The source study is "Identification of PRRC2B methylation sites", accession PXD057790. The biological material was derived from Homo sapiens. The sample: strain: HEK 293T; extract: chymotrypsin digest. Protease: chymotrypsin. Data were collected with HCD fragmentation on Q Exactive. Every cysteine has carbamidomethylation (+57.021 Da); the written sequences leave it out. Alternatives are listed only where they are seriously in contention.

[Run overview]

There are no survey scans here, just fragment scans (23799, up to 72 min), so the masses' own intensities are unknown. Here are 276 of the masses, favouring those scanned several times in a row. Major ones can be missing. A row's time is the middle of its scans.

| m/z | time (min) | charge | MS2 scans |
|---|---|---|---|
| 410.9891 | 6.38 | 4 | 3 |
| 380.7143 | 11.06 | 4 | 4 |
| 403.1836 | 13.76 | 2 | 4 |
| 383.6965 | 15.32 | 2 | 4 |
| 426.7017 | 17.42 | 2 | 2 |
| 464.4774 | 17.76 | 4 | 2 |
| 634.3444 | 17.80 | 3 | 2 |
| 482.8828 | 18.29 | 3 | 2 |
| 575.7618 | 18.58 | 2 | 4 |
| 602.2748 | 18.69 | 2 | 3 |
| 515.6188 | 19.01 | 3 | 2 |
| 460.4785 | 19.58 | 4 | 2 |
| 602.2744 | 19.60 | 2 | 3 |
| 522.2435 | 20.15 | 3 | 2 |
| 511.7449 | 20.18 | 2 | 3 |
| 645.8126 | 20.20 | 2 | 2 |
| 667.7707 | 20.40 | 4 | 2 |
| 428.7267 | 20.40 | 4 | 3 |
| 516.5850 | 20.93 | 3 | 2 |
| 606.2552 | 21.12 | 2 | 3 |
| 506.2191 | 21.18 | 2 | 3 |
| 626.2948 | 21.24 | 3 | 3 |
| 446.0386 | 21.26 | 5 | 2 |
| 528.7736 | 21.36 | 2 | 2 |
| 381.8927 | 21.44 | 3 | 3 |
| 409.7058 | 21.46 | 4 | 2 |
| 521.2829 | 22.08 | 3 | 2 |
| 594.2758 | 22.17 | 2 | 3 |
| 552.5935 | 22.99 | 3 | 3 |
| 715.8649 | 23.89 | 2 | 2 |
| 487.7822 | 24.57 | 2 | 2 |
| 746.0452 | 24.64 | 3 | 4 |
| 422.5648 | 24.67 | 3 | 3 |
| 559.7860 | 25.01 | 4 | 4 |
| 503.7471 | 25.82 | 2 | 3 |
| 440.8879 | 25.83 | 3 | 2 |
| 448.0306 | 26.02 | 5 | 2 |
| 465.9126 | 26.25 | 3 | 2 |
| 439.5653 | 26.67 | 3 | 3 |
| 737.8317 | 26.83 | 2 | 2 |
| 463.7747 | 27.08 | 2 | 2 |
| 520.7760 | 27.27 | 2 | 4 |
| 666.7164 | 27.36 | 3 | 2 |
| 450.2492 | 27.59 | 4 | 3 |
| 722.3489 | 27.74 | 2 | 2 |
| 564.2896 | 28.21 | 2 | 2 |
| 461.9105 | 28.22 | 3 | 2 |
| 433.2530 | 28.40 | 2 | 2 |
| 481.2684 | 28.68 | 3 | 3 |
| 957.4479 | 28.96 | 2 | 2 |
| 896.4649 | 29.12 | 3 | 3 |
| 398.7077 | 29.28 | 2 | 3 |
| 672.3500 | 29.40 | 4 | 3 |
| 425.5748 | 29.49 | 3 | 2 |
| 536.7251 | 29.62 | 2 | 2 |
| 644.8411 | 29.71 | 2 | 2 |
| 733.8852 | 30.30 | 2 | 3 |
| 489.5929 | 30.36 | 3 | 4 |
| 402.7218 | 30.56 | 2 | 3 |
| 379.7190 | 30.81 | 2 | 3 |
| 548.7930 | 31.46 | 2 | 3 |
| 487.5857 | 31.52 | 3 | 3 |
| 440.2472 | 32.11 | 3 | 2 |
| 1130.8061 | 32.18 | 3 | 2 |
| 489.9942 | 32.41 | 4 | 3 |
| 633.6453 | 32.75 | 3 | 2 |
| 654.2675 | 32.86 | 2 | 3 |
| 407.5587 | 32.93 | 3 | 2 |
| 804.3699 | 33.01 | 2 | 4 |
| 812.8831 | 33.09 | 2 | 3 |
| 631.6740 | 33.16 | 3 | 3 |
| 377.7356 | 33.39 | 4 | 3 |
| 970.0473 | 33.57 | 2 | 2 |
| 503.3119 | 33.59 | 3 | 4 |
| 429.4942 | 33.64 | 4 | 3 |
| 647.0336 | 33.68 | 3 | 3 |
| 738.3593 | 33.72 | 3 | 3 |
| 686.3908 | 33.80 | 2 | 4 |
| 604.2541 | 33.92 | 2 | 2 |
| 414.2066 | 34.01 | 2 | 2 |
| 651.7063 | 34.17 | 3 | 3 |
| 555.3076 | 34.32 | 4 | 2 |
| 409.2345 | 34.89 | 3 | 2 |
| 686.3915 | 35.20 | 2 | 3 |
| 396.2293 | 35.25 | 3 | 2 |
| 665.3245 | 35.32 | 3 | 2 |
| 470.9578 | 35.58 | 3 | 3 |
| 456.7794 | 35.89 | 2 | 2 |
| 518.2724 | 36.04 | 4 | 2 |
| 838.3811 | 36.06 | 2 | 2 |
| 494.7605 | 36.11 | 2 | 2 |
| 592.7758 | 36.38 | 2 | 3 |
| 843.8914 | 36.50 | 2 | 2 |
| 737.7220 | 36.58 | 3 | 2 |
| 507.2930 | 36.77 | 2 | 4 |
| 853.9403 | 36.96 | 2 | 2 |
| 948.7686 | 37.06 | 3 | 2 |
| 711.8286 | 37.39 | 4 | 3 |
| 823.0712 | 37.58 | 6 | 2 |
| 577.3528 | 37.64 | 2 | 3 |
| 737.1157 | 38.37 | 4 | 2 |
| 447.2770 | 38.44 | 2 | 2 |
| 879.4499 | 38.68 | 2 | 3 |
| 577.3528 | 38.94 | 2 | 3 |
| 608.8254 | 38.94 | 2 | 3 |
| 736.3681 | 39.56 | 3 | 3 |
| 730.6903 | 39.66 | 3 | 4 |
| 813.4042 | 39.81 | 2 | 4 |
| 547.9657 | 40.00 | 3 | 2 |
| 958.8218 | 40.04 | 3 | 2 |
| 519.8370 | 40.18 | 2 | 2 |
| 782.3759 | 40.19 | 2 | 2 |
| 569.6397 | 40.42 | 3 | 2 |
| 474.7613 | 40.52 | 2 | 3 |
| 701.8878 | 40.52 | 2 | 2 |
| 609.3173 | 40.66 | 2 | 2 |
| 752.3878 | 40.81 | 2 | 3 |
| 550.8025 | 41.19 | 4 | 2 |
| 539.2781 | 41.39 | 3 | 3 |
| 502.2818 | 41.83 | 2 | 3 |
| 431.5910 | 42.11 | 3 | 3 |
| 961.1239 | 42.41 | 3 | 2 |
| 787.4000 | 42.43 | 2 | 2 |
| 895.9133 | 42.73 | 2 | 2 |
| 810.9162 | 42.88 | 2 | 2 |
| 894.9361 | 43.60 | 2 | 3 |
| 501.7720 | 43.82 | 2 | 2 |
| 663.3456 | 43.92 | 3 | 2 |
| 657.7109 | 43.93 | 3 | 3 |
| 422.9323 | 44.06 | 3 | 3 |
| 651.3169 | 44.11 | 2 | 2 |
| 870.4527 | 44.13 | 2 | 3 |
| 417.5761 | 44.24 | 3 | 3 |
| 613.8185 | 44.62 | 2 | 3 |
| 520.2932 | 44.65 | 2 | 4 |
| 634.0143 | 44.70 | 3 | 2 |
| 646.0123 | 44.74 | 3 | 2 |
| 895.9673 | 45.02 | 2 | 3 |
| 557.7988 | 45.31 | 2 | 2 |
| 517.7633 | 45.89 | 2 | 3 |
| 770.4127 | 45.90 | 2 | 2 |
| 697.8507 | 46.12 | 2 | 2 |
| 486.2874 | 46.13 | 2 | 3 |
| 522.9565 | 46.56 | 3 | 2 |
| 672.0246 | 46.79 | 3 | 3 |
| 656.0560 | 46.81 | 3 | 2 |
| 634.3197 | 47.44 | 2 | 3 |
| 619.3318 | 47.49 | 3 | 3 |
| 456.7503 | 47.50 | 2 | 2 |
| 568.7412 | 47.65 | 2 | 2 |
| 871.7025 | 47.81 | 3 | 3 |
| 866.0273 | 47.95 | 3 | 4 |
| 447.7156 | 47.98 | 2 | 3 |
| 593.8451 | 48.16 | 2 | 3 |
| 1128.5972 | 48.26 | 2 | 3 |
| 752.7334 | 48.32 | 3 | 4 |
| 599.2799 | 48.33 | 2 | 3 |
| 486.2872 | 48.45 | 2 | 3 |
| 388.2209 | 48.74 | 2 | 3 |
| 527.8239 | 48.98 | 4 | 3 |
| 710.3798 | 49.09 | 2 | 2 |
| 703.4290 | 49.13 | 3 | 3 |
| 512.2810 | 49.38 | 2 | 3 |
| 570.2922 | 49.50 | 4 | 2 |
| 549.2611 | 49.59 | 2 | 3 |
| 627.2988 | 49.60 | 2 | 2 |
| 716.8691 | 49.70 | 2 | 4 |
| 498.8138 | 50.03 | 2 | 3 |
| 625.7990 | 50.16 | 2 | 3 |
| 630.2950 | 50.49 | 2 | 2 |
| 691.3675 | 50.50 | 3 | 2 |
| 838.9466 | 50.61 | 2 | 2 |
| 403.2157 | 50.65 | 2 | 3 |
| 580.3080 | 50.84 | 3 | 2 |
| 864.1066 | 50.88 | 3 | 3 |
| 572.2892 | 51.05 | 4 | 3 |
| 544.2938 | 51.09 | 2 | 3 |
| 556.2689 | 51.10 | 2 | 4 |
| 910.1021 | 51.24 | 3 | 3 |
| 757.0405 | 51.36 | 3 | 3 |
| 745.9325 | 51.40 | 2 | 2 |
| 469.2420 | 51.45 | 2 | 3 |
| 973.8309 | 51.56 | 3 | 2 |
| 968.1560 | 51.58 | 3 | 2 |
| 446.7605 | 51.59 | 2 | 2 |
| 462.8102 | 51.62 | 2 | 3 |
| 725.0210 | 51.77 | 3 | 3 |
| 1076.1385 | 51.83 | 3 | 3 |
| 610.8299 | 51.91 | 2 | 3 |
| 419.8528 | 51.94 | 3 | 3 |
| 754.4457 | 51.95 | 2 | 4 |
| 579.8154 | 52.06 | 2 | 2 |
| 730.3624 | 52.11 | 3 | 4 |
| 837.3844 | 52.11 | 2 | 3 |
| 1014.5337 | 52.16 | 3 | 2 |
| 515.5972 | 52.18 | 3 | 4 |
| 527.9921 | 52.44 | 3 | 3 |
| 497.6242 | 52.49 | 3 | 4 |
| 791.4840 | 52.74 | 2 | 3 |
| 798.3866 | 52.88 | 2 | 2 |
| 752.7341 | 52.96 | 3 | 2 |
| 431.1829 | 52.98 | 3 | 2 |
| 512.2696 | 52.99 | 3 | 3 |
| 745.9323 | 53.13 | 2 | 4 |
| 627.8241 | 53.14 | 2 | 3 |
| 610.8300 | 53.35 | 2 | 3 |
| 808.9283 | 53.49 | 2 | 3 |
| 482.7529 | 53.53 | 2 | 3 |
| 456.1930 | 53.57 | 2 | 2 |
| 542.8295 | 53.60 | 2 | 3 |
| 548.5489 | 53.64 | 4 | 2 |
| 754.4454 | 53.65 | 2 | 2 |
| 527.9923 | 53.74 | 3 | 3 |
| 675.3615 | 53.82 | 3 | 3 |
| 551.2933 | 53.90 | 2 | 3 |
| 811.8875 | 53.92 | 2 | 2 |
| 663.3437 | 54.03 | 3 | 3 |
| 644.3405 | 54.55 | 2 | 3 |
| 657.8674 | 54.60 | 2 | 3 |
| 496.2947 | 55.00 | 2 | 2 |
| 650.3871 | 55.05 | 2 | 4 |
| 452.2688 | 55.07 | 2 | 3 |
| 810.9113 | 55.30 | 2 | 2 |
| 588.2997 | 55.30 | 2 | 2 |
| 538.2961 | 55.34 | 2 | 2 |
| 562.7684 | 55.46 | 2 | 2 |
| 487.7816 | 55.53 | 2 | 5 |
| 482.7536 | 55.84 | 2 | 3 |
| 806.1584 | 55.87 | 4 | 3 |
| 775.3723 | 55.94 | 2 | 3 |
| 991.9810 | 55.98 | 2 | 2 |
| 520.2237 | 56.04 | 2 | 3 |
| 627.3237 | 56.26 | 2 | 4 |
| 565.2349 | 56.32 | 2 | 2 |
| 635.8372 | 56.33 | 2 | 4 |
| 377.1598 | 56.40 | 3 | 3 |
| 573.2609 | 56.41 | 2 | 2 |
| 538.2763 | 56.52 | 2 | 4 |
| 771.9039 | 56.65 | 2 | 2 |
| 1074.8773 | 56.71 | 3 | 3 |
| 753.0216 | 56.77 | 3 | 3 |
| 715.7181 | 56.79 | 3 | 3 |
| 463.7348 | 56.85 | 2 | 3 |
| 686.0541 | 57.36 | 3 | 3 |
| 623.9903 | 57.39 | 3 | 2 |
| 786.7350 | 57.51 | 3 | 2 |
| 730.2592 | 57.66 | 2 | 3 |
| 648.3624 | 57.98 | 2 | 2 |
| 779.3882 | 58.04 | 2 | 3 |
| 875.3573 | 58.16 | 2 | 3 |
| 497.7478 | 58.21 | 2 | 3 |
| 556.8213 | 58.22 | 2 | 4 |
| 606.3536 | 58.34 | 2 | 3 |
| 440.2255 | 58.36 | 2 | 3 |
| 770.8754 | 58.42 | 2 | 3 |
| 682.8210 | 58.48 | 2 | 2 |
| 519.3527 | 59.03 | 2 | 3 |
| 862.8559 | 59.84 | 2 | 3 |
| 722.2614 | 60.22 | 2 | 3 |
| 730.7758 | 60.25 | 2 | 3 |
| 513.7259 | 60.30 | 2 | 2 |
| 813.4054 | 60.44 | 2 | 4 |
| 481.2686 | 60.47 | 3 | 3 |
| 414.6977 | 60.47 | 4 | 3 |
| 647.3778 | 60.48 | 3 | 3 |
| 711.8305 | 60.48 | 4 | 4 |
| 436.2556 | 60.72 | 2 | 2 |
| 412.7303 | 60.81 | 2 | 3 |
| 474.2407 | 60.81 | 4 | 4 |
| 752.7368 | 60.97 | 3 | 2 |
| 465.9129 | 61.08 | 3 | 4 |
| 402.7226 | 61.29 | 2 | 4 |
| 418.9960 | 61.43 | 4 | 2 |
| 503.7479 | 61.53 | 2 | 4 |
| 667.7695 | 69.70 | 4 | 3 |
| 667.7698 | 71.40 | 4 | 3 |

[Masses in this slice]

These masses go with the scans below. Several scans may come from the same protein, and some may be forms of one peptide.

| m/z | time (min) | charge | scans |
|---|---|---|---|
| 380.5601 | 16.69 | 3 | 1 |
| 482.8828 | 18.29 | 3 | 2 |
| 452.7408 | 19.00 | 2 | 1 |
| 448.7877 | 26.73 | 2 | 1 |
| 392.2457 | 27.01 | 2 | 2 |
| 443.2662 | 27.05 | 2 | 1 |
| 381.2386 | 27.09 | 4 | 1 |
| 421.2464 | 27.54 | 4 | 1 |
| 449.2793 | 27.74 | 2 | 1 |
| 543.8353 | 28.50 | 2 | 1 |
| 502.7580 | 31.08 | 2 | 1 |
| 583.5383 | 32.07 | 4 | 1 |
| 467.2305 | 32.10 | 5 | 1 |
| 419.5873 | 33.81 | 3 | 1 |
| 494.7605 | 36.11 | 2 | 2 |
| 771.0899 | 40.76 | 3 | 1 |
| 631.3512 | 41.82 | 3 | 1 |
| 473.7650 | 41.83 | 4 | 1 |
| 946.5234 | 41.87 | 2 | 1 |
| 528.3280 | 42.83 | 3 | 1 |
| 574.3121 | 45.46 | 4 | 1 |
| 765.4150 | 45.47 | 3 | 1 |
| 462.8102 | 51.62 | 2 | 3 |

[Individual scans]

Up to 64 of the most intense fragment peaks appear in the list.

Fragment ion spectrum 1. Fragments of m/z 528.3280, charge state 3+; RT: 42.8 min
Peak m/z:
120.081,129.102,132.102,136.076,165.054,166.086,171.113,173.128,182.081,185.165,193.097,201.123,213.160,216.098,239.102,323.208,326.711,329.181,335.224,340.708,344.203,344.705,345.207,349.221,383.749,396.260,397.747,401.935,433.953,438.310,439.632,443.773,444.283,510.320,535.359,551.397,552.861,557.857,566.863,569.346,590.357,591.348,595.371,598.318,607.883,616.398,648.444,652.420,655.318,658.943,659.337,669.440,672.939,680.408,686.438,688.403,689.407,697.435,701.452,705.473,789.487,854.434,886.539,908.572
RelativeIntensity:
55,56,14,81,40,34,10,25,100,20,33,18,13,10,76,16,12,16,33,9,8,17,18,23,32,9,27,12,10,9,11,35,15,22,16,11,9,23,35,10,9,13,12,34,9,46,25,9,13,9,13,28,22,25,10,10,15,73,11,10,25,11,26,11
Fragment assignments: 182.081 y1 +Y, 239.102 y2 +G, 789.487 y7, 886.539 y8 +P, 443.773 y8(2+), 697.435 b6, 349.221 b6(2+), 397.747 b7(2+) +P, 510.320 b9(2+) +PK, 566.863 b10(2+) +I, 616.398 b11(2+) +V, 672.939 b12(2+) +I, 701.452 b13(2+) +G, 680.408 b6-NH3, 340.708 b6-NH3(2+), 557.857 b10-H2O(2+), 607.883 b11-NH3(2+), 669.440 a6, 171.113 int(LG), 185.165 int(IV-CO), 213.160 int(IV), 323.208 int(PPK), 438.310 int(PKIV), 535.359 int(PPKIV), 648.444 int(PPKIVI), 136.076 Imm-Y
Sequences that fit:
1. KERLGLPPKIVIGY 99%

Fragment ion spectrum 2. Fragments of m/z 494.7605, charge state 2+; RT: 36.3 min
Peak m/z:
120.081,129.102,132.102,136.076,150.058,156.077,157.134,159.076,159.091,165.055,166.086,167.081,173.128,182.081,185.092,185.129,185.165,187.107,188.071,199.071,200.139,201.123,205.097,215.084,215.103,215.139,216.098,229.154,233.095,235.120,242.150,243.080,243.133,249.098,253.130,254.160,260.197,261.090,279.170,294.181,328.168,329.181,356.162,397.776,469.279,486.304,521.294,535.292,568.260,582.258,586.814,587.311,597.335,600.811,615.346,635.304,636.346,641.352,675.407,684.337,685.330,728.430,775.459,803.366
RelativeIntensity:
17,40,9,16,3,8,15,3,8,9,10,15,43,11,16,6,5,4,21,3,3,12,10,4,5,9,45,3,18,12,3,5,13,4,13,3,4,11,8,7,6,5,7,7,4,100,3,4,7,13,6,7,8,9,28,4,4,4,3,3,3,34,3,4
Fragment assignments: 132.102 y1 +L, 486.304 y4 +PRT, 615.346 y5 +E, 728.430 y6 +I, 261.090 b2 +EM, 215.139 y2-H2O, 469.279 y4-NH3, 597.335 y5-H2O, 243.080 b2-H2O, 356.162 b3-H2O, 582.258 b5-H2O, 233.095 a2
Sequences that fit:
1. EMIEPRTL 99%

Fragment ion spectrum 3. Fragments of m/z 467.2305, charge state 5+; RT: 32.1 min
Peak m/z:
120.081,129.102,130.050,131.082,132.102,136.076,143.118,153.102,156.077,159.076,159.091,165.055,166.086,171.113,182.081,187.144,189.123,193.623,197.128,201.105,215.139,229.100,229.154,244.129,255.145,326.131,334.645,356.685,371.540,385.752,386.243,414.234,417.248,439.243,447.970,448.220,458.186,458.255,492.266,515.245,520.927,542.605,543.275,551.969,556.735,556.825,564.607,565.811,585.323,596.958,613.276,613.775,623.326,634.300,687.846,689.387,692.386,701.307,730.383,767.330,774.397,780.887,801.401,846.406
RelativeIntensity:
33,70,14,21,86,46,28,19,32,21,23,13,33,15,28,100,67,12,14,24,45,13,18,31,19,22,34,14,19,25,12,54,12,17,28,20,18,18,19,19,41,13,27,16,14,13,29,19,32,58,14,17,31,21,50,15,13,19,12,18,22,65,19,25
Fragment assignments: 565.811 y9(2+), 623.326 y10(2+) +D, 687.846 y11(2+) +E, 780.887 y12(2+) +W, 520.927 y12(3+), 846.406 y13(2+) +M, 564.607 y13(3+), 596.958 y14(3+) +P, 244.129 b2 +KD, 414.234 b4 +GI, 543.275 b5 +E, 159.091 Imm-W
Sequences that fit:
1. KDGIEPMWEDEKNKRGGRW via the M+1 peak 90%

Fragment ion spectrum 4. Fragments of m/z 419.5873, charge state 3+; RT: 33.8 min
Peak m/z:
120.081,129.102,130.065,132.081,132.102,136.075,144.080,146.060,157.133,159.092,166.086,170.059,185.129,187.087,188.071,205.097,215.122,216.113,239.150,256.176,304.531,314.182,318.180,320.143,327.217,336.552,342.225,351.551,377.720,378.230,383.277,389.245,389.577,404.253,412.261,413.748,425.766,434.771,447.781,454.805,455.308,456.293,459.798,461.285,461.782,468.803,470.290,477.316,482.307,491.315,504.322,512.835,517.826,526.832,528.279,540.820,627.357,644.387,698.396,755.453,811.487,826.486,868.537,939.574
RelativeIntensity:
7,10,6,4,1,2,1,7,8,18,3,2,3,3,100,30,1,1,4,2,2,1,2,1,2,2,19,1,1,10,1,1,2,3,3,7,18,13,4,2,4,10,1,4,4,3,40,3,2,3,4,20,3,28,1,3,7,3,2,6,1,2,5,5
Fragment assignments: 205.097 y1 +W, 318.180 y2 +I, 256.176 b2 +VR, 327.217 b3 +A, 455.308 b4 +K, 627.357 b6 +GD, 314.182 b6(2+), 755.453 b7 +K, 378.230 b7(2+), 868.537 b8 +I, 434.771 b8(2+), 939.574 b9 +A, 470.290 b9(2+), 526.832 b10(2+) +I, 187.087 y1-H2O, 239.150 b2-NH3, 120.081 b2-NH3(2+), 425.766 b8-H2O(2+), 461.285 b9-H2O(2+), 461.782 b9-NH3(2+), 517.826 b10-H2O(2+), 157.133 int(IA-CO), 185.129 int(IA), 159.092 Imm-W
Sequences that fit:
1. VRAKGDKIAIW 99%

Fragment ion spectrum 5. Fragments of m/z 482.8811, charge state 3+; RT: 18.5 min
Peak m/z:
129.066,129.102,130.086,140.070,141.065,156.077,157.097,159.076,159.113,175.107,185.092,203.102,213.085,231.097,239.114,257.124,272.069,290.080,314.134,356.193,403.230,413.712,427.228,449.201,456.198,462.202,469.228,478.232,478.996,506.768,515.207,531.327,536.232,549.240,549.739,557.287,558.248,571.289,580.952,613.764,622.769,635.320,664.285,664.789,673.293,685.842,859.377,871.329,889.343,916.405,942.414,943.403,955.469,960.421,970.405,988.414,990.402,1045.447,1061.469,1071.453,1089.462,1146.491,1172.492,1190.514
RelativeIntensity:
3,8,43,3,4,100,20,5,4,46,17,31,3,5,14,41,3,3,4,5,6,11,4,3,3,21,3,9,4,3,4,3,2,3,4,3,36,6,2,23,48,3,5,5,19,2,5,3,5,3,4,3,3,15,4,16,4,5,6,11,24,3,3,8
Fragment assignments: 156.077 y1 +H, 257.124 y2 +T, 129.066 y2(2+), 356.193 y3 +V, 427.228 y4 +A, 413.712 y7(2+) +NRE, 478.232 y8(2+) +E, 558.248 y9(2+) +C, 622.769 y10(2+) +E, 673.293 y11(2+) +T, 449.201 y11(3+), 203.102 b2 +TT, 1190.514 b10, 239.114 y2-H2O, 469.228 y8-H2O(2+), 549.240 y9-H2O(2+), 549.739 y9-NH3(2+), 613.764 y10-H2O(2+), 664.285 y11-H2O(2+), 185.092 b2-H2O, 314.134 b3-H2O, 1172.492 b10-H2O, 175.107 a2, 231.097 int(TE), 272.069 int(EC-H2O), 290.080 int(EC), 664.789 y11-H2O(2+) 13C
Sequences that fit:
1. TTECENREAVTH 99%

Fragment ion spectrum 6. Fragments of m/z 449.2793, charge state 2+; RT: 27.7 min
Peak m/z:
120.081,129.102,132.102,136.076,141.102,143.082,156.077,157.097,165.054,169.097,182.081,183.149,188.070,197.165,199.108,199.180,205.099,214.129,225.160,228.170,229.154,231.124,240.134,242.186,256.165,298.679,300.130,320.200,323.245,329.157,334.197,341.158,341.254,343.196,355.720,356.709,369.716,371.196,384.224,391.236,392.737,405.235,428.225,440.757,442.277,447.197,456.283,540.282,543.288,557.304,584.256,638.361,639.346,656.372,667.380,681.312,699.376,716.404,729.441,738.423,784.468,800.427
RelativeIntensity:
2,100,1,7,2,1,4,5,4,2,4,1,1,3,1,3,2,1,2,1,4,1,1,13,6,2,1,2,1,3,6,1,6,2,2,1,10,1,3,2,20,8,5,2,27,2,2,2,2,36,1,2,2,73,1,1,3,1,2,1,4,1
Fragment assignments: 132.102 y1 +L, 229.154 y2 +P, 442.277 y4 +GR, 557.304 y5 +N[Deamidated], 656.372 y6 +V, 784.468 y7 +K, 392.737 y7(2+), 242.186 b2 +IK, 341.254 b3 +V, 456.283 b4 +N[Deamidated], 540.282 y5-NH3, 639.346 y6-NH3, 384.224 y7-NH3(2+), 225.160 b2-NH3, 323.245 b3-H2O, 214.129 int(GR), 228.170 int(KV), 329.157 int(N[Deamidated]GR), 343.196 int(KVN[Deamidated]), 428.225 int(VN[Deamidated]GR)
Sequences that fit:
1. IKVN[Deamidated]GRPL 99%

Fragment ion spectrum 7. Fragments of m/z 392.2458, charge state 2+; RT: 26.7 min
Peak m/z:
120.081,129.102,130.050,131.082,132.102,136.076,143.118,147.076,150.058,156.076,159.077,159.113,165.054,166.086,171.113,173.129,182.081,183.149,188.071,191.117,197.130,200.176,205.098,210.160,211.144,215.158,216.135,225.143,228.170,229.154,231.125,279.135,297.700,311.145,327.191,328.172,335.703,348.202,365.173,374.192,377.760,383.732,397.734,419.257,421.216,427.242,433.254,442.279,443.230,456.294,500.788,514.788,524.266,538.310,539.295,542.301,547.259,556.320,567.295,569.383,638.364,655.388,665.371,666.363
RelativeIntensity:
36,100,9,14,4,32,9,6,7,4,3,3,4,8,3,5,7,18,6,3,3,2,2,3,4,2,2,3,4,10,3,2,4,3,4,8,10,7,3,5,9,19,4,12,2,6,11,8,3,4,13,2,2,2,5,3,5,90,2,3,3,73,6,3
Compared with scan 6, the neutral mass is about 114.07 Da lighter. Shared peaks include that scan's y1, y2 and y4.
Fragment assignments: 132.102 y1 +L, 229.154 y2 +P, 442.279 y4 +GR, 556.320 y5 +N, 655.388 y6 +V, 228.170 b2 +KV, 539.295 y5-NH3, 638.364 y6-NH3, 210.160 b2-H2O, 211.144 b2-NH3, 191.117 b4-H2O(2+), 538.310 b5-NH3, 200.176 a2, 383.732 precursor-NH3(2+), 328.172 int(NGR), 427.242 int(VNGR)
Sequences that fit:
1. KVNGRPL 95%

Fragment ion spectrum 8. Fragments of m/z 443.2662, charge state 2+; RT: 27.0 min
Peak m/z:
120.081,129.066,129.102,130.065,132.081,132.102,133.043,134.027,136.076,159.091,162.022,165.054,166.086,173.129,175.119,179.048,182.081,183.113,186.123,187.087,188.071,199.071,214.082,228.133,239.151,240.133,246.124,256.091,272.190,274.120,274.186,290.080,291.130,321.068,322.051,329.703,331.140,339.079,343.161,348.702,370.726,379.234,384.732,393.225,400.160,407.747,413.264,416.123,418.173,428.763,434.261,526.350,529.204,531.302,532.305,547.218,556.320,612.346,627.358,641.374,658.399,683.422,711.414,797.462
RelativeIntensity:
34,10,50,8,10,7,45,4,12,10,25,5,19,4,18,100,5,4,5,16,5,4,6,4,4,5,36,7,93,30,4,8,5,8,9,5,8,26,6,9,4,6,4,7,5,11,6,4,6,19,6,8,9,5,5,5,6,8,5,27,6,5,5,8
Fragment assignments: 175.119 y1 +R, 274.186 y2 +V, 272.190 y4(2+) +IR, 658.399 y5 +D, 329.703 y5(2+), 379.234 y6(2+) +V, 407.747 y7(2+) +G, 129.066 b2 +AG, 228.133 b3 +V, 343.161 b4 +D, 612.346 b6 +IR, 711.414 b7 +V, 413.264 y3-NH3, 526.350 y4-NH3, 641.374 y5-NH3, 370.726 y6-NH3(2+), 797.462 y7-NH3, 683.422 a7, 434.261 precursor-H2O(2+)
Sequences that fit:
1. AGVDIRVR 99%

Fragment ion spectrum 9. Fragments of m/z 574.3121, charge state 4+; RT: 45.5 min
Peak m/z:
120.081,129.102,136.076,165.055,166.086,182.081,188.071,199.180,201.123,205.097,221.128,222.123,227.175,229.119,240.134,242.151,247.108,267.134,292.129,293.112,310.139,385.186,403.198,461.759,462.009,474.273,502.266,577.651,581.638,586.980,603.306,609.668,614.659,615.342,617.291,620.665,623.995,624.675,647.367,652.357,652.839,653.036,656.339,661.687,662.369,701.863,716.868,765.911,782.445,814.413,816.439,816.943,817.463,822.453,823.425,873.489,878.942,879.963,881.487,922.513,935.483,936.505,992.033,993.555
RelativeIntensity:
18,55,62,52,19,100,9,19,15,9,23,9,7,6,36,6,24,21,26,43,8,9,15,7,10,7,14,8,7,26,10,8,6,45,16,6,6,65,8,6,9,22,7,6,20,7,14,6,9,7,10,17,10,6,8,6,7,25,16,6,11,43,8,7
Fragment assignments: 182.081 y1 +Y, 310.139 y2 +Q, 240.134 b2 +[Gln->pyro-Glu]-QK, 403.198 b3 +Y, 502.266 b4 +V, 617.291 b5 +D, 701.863 b12(2+), 765.911 b13(2+) +K, 823.425 b14(2+) +D, 879.963 b15(2+) +I, 586.980 b15(3+), 936.505 b16(2+) +L, 624.675 b16(3+), 662.369 b17(3+) +I, 292.129 y2-H2O, 293.112 y2-NH3, 222.123 b2-H2O, 385.186 b3-H2O, 814.413 b14-H2O(2+), 474.273 a4, 199.180 int(IL-CO), 201.123 int(DI-CO), 227.175 int(IL), 229.119 int(DI), 242.151 int(IQ), 136.076 Imm-Y
Sequences that fit:
1. [Gln->pyro-Glu]-QKYVDEASKKEIKDILIQY 99%

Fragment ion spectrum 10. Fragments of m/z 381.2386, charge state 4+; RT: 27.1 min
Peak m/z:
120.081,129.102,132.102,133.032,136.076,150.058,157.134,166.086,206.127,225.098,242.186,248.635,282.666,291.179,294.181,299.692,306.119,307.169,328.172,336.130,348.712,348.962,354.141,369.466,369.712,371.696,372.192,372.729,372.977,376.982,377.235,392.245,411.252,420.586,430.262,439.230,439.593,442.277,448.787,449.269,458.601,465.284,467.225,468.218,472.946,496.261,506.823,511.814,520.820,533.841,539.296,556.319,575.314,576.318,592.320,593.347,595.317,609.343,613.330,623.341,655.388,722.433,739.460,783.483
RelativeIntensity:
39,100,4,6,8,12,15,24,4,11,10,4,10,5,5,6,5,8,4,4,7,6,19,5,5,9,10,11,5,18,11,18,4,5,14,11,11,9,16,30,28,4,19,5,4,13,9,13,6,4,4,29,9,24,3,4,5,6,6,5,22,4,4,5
Relative to scan 7, the neutral mass is about 738.45 Da heavier. Recurring here: scan 7's y1, y4, y5 and y6.
Fragment assignments: 132.102 y1 +L, 442.277 y4 +GRP, 556.319 y5 +N, 655.388 y6 +V, 783.483 y7 +K, 392.245 y7(2+), 448.787 y8(2+) +I, 533.841 y10(2+) +GL, 465.284 y13(3+) +RGN, 739.460 b7, 539.296 y5-NH3, 496.261 b5-NH3, 248.635 b5-NH3(2+), 609.343 b6-NH3, 722.433 b7-NH3, 376.982 precursor-NH3(4+), 328.172 int(RGN), 377.235 precursor-NH3(4+) 13C
Sequences that fit:
1. KRGNGLIKVNGRPL 99%

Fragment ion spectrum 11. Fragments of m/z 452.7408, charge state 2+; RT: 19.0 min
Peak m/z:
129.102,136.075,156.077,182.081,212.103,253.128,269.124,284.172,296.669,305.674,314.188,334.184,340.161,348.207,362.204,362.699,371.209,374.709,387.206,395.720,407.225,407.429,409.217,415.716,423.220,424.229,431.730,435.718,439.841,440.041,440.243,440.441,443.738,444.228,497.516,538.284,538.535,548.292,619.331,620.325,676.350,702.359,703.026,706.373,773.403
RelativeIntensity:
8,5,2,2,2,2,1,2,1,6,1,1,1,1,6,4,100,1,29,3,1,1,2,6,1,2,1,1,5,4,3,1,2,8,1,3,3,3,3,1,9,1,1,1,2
Fragment assignments: 182.081 y1 +Y, 409.217 y3 +AR, 395.720 y7(2+), 424.229 y8(2+) +G, 212.103 b3 +GGP, 269.124 b4 +G, 340.161 b5 +A, 362.204 b8(2+) +RAR, 548.292 y4-NH3, 619.331 y5-NH3, 676.350 y6-NH3, 773.403 y7-NH3, 387.206 y7-NH3(2+), 415.716 y8-NH3(2+), 706.373 b8-NH3, 443.738 precursor-H2O(2+), 444.228 precursor-NH3(2+), 136.075 Imm-Y
Sequences that fit:
1. GGPGARARY 99%

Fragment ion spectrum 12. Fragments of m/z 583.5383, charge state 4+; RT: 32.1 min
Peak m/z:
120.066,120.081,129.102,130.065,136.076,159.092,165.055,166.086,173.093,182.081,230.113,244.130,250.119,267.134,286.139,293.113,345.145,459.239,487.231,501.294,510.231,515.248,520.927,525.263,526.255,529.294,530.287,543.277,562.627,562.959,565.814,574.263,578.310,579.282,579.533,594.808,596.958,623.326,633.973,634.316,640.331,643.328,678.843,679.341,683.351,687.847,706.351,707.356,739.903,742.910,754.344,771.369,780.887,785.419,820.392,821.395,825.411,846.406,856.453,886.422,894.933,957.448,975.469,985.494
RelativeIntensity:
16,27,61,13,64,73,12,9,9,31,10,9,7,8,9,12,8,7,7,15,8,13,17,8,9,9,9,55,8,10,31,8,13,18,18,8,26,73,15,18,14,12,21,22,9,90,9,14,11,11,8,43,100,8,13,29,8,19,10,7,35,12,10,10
Fragment assignments: 501.294 y8(2+), 565.814 y9(2+) +E, 623.326 y10(2+) +D, 687.847 y11(2+) +E, 780.887 y12(2+) +W, 520.927 y12(3+), 846.406 y13(2+) +M, 894.933 y14(2+) +P, 596.958 y14(3+), 244.130 b2 +KD, 543.277 b5 +GIE, 640.331 b6 +P, 771.369 b7 +M, 957.448 b8 +W, 856.453 y7-NH3, 678.843 y11-H2O(2+), 679.341 y11-NH3(2+), 886.422 y14-NH3(2+), 525.263 b5-H2O, 526.255 b5-NH3, 754.344 b7-NH3, 579.282 precursor-NH3(4+), 286.139 int(DGI), 159.092 Imm-W, 579.533 precursor-NH3(4+) 13C
Sequences that fit:
1. KDGIEPMWEDEKNKRGGRW 90%

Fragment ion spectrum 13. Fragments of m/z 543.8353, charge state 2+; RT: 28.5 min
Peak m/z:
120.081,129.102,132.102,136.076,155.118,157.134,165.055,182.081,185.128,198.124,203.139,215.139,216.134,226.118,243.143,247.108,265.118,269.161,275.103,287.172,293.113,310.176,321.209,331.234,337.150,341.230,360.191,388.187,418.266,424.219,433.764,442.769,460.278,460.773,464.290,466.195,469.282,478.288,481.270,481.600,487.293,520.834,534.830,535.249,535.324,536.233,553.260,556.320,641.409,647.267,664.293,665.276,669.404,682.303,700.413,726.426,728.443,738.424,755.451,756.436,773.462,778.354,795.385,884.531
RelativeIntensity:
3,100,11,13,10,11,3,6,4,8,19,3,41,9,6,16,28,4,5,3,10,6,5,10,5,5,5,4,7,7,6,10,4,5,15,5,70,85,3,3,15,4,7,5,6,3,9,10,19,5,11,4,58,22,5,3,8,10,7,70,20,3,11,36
Fragment assignments: 132.102 y1 +L, 203.139 y2 +A, 331.234 y3 +K, 418.266 y4 +S, 185.128 b2 +AI, 341.230 b3 +R, 556.320 b5 +QS, 669.404 b6 +I, 756.436 b7 +S, 884.531 b8 +K, 442.769 b8(2+), 478.288 b9(2+) +A, 738.424 b7-H2O, 433.764 b8-H2O(2+), 157.134 a2, 641.409 a6, 728.443 a7, 534.830 precursor-H2O(2+), 535.324 precursor-NH3(2+), 198.124 int(SK-H2O), 216.134 int(SK), 269.161 int(SKA-H2O), 287.172 int(SKA)
Sequences that fit:
1. AIRQSISKAL 99%
Apparently also in the isolation window: EYIEENKY (2+, m/z 544.25): 182.081 y1, 293.113 b2, 310.176 y2, 424.219 y3, 553.260 y4, 682.303 y5, 795.385 y6

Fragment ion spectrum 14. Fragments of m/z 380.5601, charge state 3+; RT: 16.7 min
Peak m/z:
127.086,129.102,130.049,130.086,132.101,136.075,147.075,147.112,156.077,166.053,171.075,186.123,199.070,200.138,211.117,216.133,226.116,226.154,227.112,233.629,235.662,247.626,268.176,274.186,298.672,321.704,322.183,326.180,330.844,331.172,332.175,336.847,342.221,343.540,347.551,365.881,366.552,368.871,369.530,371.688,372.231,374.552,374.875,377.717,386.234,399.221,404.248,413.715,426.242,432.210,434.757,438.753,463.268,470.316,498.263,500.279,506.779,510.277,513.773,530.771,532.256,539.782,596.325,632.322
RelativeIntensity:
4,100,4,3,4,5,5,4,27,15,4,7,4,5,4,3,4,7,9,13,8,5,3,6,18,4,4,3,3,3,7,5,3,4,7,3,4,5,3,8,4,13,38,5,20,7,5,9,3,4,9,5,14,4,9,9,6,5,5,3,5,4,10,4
Fragment assignments: 156.077 y1 +H, 227.112 y2 +A, 326.180 y3 +V, 498.263 y5 +TA, 342.221 b3 +GRK, 470.316 b4 +K, 235.662 b4(2+), 321.704 b6(2+) +TA, 372.231 b7(2+) +T, 374.552 precursor-H2O(3+)
Sequences that fit:
1. GRKKTATAVAH 99%

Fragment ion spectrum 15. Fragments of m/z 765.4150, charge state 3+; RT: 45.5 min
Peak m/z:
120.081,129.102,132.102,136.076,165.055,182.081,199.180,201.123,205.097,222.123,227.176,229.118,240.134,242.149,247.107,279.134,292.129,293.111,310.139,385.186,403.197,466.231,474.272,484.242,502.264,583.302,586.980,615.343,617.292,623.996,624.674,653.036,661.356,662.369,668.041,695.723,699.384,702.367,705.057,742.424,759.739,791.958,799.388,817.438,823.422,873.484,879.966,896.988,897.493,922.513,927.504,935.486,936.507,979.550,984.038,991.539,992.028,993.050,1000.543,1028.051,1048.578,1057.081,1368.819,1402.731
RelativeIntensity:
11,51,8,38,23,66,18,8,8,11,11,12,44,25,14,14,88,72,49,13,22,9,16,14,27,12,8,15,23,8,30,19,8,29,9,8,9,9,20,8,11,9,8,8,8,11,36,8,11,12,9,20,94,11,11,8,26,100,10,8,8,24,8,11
The same neutral mass as scan 9, at another charge and at about the same time. Recurring here: scan 9's b3, b4, b5, b14(2+), b15(2+), b16(2+), y1 and y2.
Fragment assignments: 182.081 y1 +Y, 310.139 y2 +Q, 896.988 y15(2+), 1028.051 y17(2+) +YV, 240.134 b2 +[Gln->pyro-Glu]-QK, 403.197 b3 +Y, 502.264 b4 +V, 617.292 b5 +D, 1402.731 b12, 823.422 b14(2+) +KD, 879.966 b15(2+) +I, 936.507 b16(2+) +L, 993.050 b17(2+) +I, 1057.081 b18(2+) +Q, 292.129 y2-H2O, 293.111 y2-NH3, 222.123 b2-H2O, 385.186 b3-H2O, 927.504 b16-H2O(2+), 984.038 b17-H2O(2+), 474.272 a4, 759.739 precursor-NH3(3+), 199.180 int(IL-CO), 201.123 int(DI-CO), 227.176 int(IL), 229.118 int(DI), 242.149 int(IQ), 136.076 Imm-Y, 897.493 y15(2+) 13C
Sequences that fit:
1. [Gln->pyro-Glu]-QKYVDEASKKEIKDILIQY 99%

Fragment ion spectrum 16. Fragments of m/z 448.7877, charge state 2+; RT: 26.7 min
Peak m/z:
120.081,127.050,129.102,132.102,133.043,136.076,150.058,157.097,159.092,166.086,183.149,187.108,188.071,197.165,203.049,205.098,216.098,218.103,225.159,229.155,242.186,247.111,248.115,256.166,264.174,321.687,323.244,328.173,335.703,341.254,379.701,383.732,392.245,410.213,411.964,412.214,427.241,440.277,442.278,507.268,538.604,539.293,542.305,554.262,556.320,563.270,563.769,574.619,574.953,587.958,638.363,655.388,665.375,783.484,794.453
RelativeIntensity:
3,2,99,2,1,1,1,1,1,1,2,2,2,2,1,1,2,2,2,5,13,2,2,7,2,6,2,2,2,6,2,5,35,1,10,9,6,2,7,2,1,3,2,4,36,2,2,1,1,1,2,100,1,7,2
Compared with scan 6, the neutral mass is about 0.98 Da lighter. The peaks in common include scan 6's b2, b3, y1, y2 and y4. Moved by the same mass, divided by the ion's charge: that scan's y5 to 556.320, y6 to 655.388, y7 to 783.484, y7(2+) to 392.245.
Fragment assignments: 132.102 y1 +L, 229.155 y2 +P, 442.278 y4 +GR, 556.320 y5 +N, 655.388 y6 +V, 783.484 y7 +K, 392.245 y7(2+), 242.186 b2 +IK, 341.254 b3 +V, 539.293 y5-NH3, 638.363 y6-NH3, 383.732 y7-NH3(2+), 225.159 b2-NH3, 323.244 b3-H2O, 440.277 precursor-NH3(2+), 328.173 int(NGR), 427.241 int(VNGR)
Sequences that fit:
1. IKVNGRPL 99%

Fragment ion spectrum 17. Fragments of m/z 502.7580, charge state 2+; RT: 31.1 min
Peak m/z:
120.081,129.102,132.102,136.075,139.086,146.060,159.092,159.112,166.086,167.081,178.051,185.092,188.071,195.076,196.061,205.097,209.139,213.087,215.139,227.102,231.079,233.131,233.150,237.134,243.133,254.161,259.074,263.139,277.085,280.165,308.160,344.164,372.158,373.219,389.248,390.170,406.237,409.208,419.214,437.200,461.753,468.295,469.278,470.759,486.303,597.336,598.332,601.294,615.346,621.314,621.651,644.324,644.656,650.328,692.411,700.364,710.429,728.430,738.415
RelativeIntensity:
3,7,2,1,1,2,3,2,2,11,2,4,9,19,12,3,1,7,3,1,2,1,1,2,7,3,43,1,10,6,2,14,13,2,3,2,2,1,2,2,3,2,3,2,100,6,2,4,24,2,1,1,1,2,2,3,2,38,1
Compared with scan 2, this peptide measures about 16.00 Da heavier. Shared peaks include scan 2's y1, y4, y5 and y6. Moved by the same mass: that scan's b2 to 277.085.
Fragment assignments: 132.102 y1 +L, 233.150 y2 +T, 389.248 y3 +R, 486.303 y4 +P, 615.346 y5 +E, 728.430 y6 +I, 277.085 b2 +EM[Oxidation], 390.170 b3 +I, 215.139 y2-H2O, 468.295 y4-H2O, 469.278 y4-NH3, 597.336 y5-H2O, 213.087 b2-CH4SO, 259.074 b2-H2O, 372.158 b3-H2O, 470.759 precursor-CH4SO(2+), 227.102 int(EP), 243.133 int(IE), 254.161 int(PR)
Sequences that fit:
1. EM[Oxidation]IEPRTL 99%

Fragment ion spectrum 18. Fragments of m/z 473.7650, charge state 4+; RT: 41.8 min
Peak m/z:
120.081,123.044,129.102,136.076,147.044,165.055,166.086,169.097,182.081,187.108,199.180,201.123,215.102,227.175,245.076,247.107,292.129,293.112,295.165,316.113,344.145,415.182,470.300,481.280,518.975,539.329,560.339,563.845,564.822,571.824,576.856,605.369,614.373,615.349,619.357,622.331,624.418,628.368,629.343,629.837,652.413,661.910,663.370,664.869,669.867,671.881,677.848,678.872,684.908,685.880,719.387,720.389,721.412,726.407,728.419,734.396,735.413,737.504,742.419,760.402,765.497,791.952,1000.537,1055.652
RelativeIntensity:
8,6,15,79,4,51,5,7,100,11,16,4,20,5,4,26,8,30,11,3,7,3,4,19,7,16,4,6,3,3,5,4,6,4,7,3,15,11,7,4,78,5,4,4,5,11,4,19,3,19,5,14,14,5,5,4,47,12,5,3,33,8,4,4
Relative to scan 9, the neutral mass is about 402.19 Da lighter. Shared peaks include scan 9's y1. Moved by the same mass, divided by the ion's charge: scan 9's b5 to 215.102 (b2 here), b13(2+) to 564.822 (b10(2+) here), b14(2+) to 622.331 (b11(2+) here), b15(2+) to 678.872 (b12(2+) here), b16(2+) to 735.413 (b13(2+) here).
Fragment assignments: 182.081 y1 +Y, 215.102 b2 +VD, 344.145 b3 +E, 415.182 b4 +A, 1000.537 b9, 564.822 b10(2+) +K, 622.331 b11(2+) +D, 678.872 b12(2+) +I, 735.413 b13(2+) +L, 791.952 b14(2+) +I, 292.129 y2-H2O, 293.112 y2-NH3, 669.867 b12-H2O(2+), 726.407 b13-H2O(2+), 187.108 a2, 316.113 int(DEA), 470.300 int(IKDI), 136.076 Imm-Y
Sequences that fit:
1. VDEASKKEIKDILIQY 99%

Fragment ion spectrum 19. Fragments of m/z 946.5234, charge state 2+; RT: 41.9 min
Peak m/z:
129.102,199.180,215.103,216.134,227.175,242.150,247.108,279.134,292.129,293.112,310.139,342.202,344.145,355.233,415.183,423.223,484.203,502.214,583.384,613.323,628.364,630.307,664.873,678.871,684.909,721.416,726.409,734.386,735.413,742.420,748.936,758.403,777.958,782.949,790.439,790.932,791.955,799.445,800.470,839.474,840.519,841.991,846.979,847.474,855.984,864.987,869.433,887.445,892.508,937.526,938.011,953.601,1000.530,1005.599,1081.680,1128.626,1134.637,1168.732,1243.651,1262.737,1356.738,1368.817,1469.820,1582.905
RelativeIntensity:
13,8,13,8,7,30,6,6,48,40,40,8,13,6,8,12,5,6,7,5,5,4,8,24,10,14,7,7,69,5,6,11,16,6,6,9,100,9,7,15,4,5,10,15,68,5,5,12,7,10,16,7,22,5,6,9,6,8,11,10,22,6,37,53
The same neutral mass as scan 18, in a different charge state and at about the same time. Shared peaks include scan 18's b2, b3, b4, b9, b12(2+), b13(2+) and b14(2+).
Fragment assignments: 310.139 y2 +QY, 423.223 y3 +I, 892.508 y7, 1005.599 y8 +I, 1134.637 y9 +E, 1262.737 y10 +K, 839.474 y14(2+), 215.103 b2 +VD, 344.145 b3 +E, 415.183 b4 +A, 502.214 b5 +S, 630.307 b6 +K, 758.403 b7 +K, 887.445 b8 +E, 1000.530 b9 +I, 1128.626 b10 +K, 1243.651 b11 +D, 1356.738 b12 +I, 678.871 b12(2+), 1469.820 b13 +L, 735.413 b13(2+), 1582.905 b14 +I, 791.955 b14(2+), 855.984 b15(2+) +Q, 292.129 y2-H2O, 293.112 y2-NH3, 484.203 b5-H2O, 869.433 b8-H2O, 613.323 b11-H2O(2+), 726.409 b13-H2O(2+), 782.949 b14-H2O(2+), 846.979 b15-H2O(2+), 847.474 b15-NH3(2+), 938.011 precursor-NH3(2+), 199.180 int(IL-CO), 216.134 int(SK), 227.175 int(IL), 242.150 int(IQ), 342.202 int(DIL), 355.233 int(LIQ)
Sequences that fit:
1. VDEASKKEIKDILIQY 99%

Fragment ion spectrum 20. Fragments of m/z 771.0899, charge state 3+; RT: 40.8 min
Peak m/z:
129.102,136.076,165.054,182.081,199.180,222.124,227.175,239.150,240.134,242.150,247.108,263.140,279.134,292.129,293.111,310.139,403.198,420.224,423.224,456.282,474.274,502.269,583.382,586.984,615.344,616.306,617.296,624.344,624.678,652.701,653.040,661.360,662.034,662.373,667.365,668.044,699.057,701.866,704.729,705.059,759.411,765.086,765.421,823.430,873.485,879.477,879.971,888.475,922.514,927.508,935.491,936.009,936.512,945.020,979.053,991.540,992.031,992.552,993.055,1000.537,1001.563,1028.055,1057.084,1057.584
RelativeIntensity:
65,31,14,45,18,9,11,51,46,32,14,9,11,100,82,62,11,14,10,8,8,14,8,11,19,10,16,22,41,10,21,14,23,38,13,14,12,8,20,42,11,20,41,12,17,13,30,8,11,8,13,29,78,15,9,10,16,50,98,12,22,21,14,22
Compared with scan 15, the neutral mass is about 17.02 Da heavier. Recurring here: that scan's y1, y2 and y17(2+). Shifted by that mass, divided by the ion's charge: that scan's b3 to 420.224, b15(2+) to 888.475, b16(2+) to 945.020, b17(2+) to 1001.563.
Fragment assignments: 182.081 y1 +Y, 310.139 y2 +Q, 423.224 y3 +I, 1028.055 y17(2+), 420.224 b3 +QKY, 888.475 b15(2+), 945.020 b16(2+) +L, 1001.563 b17(2+) +I, 292.129 y2-H2O, 293.111 y2-NH3, 239.150 b2-H2O, 240.134 b2-NH3, 403.198 b3-NH3, 502.269 b4-NH3, 616.306 b5-H2O, 617.296 b5-NH3, 701.866 b12-NH3(2+), 823.430 b14-NH3(2+), 879.477 b15-H2O(2+), 879.971 b15-NH3(2+), 936.009 b16-H2O(2+), 936.512 b16-NH3(2+), 992.552 b17-H2O(2+), 993.055 b17-NH3(2+), 1057.084 b18-NH3(2+), 765.086 precursor-H2O(3+), 765.421 precursor-NH3(3+), 199.180 int(IL-CO), 227.175 int(IL), 242.150 int(IQ), 263.140 int(YV), 136.076 Imm-Y, 1057.584 b18-NH3(2+) 13C
Sequences that fit:
1. QKYVDEASKKEIKDILIQY 90%

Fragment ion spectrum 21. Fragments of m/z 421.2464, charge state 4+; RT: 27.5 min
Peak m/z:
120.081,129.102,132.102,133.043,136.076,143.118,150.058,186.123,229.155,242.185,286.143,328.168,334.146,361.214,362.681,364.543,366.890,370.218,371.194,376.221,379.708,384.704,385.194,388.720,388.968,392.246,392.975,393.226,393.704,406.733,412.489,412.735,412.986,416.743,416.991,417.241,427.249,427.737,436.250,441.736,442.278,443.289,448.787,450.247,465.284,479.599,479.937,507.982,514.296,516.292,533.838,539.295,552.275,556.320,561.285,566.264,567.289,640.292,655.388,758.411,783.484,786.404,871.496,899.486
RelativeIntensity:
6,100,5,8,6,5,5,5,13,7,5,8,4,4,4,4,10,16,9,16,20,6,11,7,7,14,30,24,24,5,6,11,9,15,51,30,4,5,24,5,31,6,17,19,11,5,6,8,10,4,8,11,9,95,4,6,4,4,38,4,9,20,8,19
Compared with scan 10, the neutral mass is about 160.03 Da heavier. Shared peaks include scan 10's y4, y5, y6, y7, y7(2+), y8(2+), y10(2+) and y13(3+). Moved by the same mass: scan 10's b7 to 899.486 (b8 here).
Fragment assignments: 132.102 y1 +L, 229.155 y2 +P, 442.278 y4 +GR, 556.320 y5 +N, 655.388 y6 +V, 783.484 y7 +K, 392.246 y7(2+), 448.787 y8(2+) +I, 533.838 y10(2+) +GL, 465.284 y13(3+) +RGN, 507.982 y14(3+) +K, 786.404 b7, 393.704 b7(2+), 899.486 b8 +I, 450.247 b8(2+), 514.296 b9(2+) +K, 376.221 b10(3+) +V, 539.295 y5-NH3, 384.704 b7-H2O(2+), 385.194 b7-NH3(2+), 441.736 b8-NH3(2+), 133.043 a1, 417.241 a3, 758.411 a7, 871.496 a8, 416.743 precursor-H2O(4+), 416.991 precursor-NH3(4+), 242.185 int(IK)
Sequences that fit:
1. CKRGNGLIKVNGRPL 99%

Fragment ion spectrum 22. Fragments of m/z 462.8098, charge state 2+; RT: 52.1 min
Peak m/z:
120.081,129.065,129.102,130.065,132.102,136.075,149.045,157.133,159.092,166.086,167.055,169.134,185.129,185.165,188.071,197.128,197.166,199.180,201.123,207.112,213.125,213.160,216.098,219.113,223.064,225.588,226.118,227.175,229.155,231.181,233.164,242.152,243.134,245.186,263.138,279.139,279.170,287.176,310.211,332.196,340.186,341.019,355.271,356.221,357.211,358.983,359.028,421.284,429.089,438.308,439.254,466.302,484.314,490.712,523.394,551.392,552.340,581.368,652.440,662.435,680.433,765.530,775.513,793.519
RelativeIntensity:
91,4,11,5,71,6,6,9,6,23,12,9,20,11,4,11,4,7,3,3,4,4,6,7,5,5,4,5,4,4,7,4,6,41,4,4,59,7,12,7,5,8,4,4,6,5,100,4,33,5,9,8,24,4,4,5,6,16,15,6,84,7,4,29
Fragment assignments: 132.102 y1 +L, 245.186 y2 +L, 355.271 b3 +KLL, 484.314 b4 +E, 581.368 b5 +P, 680.433 b6 +V, 793.519 b7 +L, 227.175 y2-H2O, 552.340 y5-H2O, 466.302 b4-H2O, 775.513 b7-H2O, 652.440 a6, 765.530 a7, 310.211 int(PVL), 340.186 int(LEP), 356.221 int(LLE), 439.254 int(LEPV)
Sequences that fit:
1. KLLEPVLL 90%

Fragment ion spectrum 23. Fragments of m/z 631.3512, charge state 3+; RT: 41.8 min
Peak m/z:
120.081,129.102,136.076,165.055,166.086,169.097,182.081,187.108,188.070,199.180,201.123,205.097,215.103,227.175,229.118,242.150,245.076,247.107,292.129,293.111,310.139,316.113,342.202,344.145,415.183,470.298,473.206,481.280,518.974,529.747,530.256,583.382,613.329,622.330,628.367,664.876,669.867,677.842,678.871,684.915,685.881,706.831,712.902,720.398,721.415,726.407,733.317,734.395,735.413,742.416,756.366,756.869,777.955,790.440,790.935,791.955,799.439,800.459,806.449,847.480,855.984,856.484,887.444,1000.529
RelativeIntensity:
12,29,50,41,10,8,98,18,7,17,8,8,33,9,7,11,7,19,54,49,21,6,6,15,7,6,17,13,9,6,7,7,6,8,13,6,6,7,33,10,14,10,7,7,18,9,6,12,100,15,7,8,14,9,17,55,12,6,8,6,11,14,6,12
The same neutral mass as scan 19, in a different charge state and at about the same time. The peaks in common include that scan's b4, b8, b9, b12(2+), b13(2+), b14(2+), b15(2+) and y2.
Fragment assignments: 182.081 y1 +Y, 310.139 y2 +Q, 215.103 b2 +VD, 344.145 b3 +E, 415.183 b4 +A, 887.444 b8, 1000.529 b9 +I, 622.330 b11(2+) +KD, 678.871 b12(2+) +I, 735.413 b13(2+) +L, 791.955 b14(2+) +I, 855.984 b15(2+) +Q, 292.129 y2-H2O, 293.111 y2-NH3, 613.329 b11-H2O(2+), 669.867 b12-H2O(2+), 726.407 b13-H2O(2+), 187.108 a2, 199.180 int(IL-CO), 201.123 int(DI-CO), 227.175 int(IL), 229.118 int(DI), 242.150 int(IQ), 245.076 int(DE), 316.113 int(DEA), 342.202 int(DIL), 470.298 int(IKDI), 136.076 Imm-Y, 856.484 b15(2+) 13C
Sequences that fit:
1. VDEASKKEIKDILIQY 99%

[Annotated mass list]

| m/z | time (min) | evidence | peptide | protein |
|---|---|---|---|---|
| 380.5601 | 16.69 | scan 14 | GRKKTATAVAH | RPS16 |
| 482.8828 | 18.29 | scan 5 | TTECENREAVTH | EIF4E |
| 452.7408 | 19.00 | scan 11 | GGPGARARY | RPS16 |
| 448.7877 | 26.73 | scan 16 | IKVNGRPL | RPS16 |
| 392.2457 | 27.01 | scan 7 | KVNGRPL | RPS16 (or a close relative) |
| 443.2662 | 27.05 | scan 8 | AGVDIRVR | RPS16 |
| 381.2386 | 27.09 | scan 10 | KRGNGLIKVNGRPL | RPS16 |
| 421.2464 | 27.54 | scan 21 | CKRGNGLIKVNGRPL | RPS16 |
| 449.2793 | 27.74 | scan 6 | IKVN[Deamidated]GRPL | RPS16 |
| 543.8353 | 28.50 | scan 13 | AIRQSISKAL | RPS16 |
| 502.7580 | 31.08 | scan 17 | EM[Oxidation]IEPRTL | RPS16 |
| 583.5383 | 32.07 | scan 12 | KDGIEPMWEDEKNKRGGRW | EIF4E |
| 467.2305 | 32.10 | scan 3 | KDGIEPMWEDEKNKRGGRW via the M+1 peak | EIF4E |
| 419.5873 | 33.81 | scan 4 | VRAKGDKIAIW | EIF4E |
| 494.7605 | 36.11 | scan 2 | EMIEPRTL | RPS16 |
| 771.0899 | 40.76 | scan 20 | QKYVDEASKKEIKDILIQY | RPS16 |
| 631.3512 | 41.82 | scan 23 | VDEASKKEIKDILIQY | RPS16 |
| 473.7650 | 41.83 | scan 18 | VDEASKKEIKDILIQY | RPS16 |
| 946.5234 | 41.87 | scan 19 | VDEASKKEIKDILIQY | RPS16 |
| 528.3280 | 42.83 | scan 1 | KERLGLPPKIVIGY | EIF4E |
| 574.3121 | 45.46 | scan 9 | [Gln->pyro-Glu]-QKYVDEASKKEIKDILIQY | RPS16 |
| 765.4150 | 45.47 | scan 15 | [Gln->pyro-Glu]-QKYVDEASKKEIKDILIQY | RPS16 |
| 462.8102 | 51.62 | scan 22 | KLLEPVLL | RPS16 |

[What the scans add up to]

- Scans 1, 3, 4, 5 and 12: 4 peptides of Eukaryotic translation initiation factor 4E (EIF4E, P06730). These scans cover residues 95-113, 156-178 and 184-197 of its 217 residues.
- Scans 2, 6, 7, 8, 9, 10, 11, 13, 14, 15, 16, 17, 18, 19, 20, 21, 22 and 23: 12 peptides of Small ribosomal subunit protein uS9 (RPS16, P62249). These scans cover residues 14-47, 50-57, 64-71, 83-92, 97-115 and 133-141 of its 146 residues. 1 of the peptides could also come from a close relative.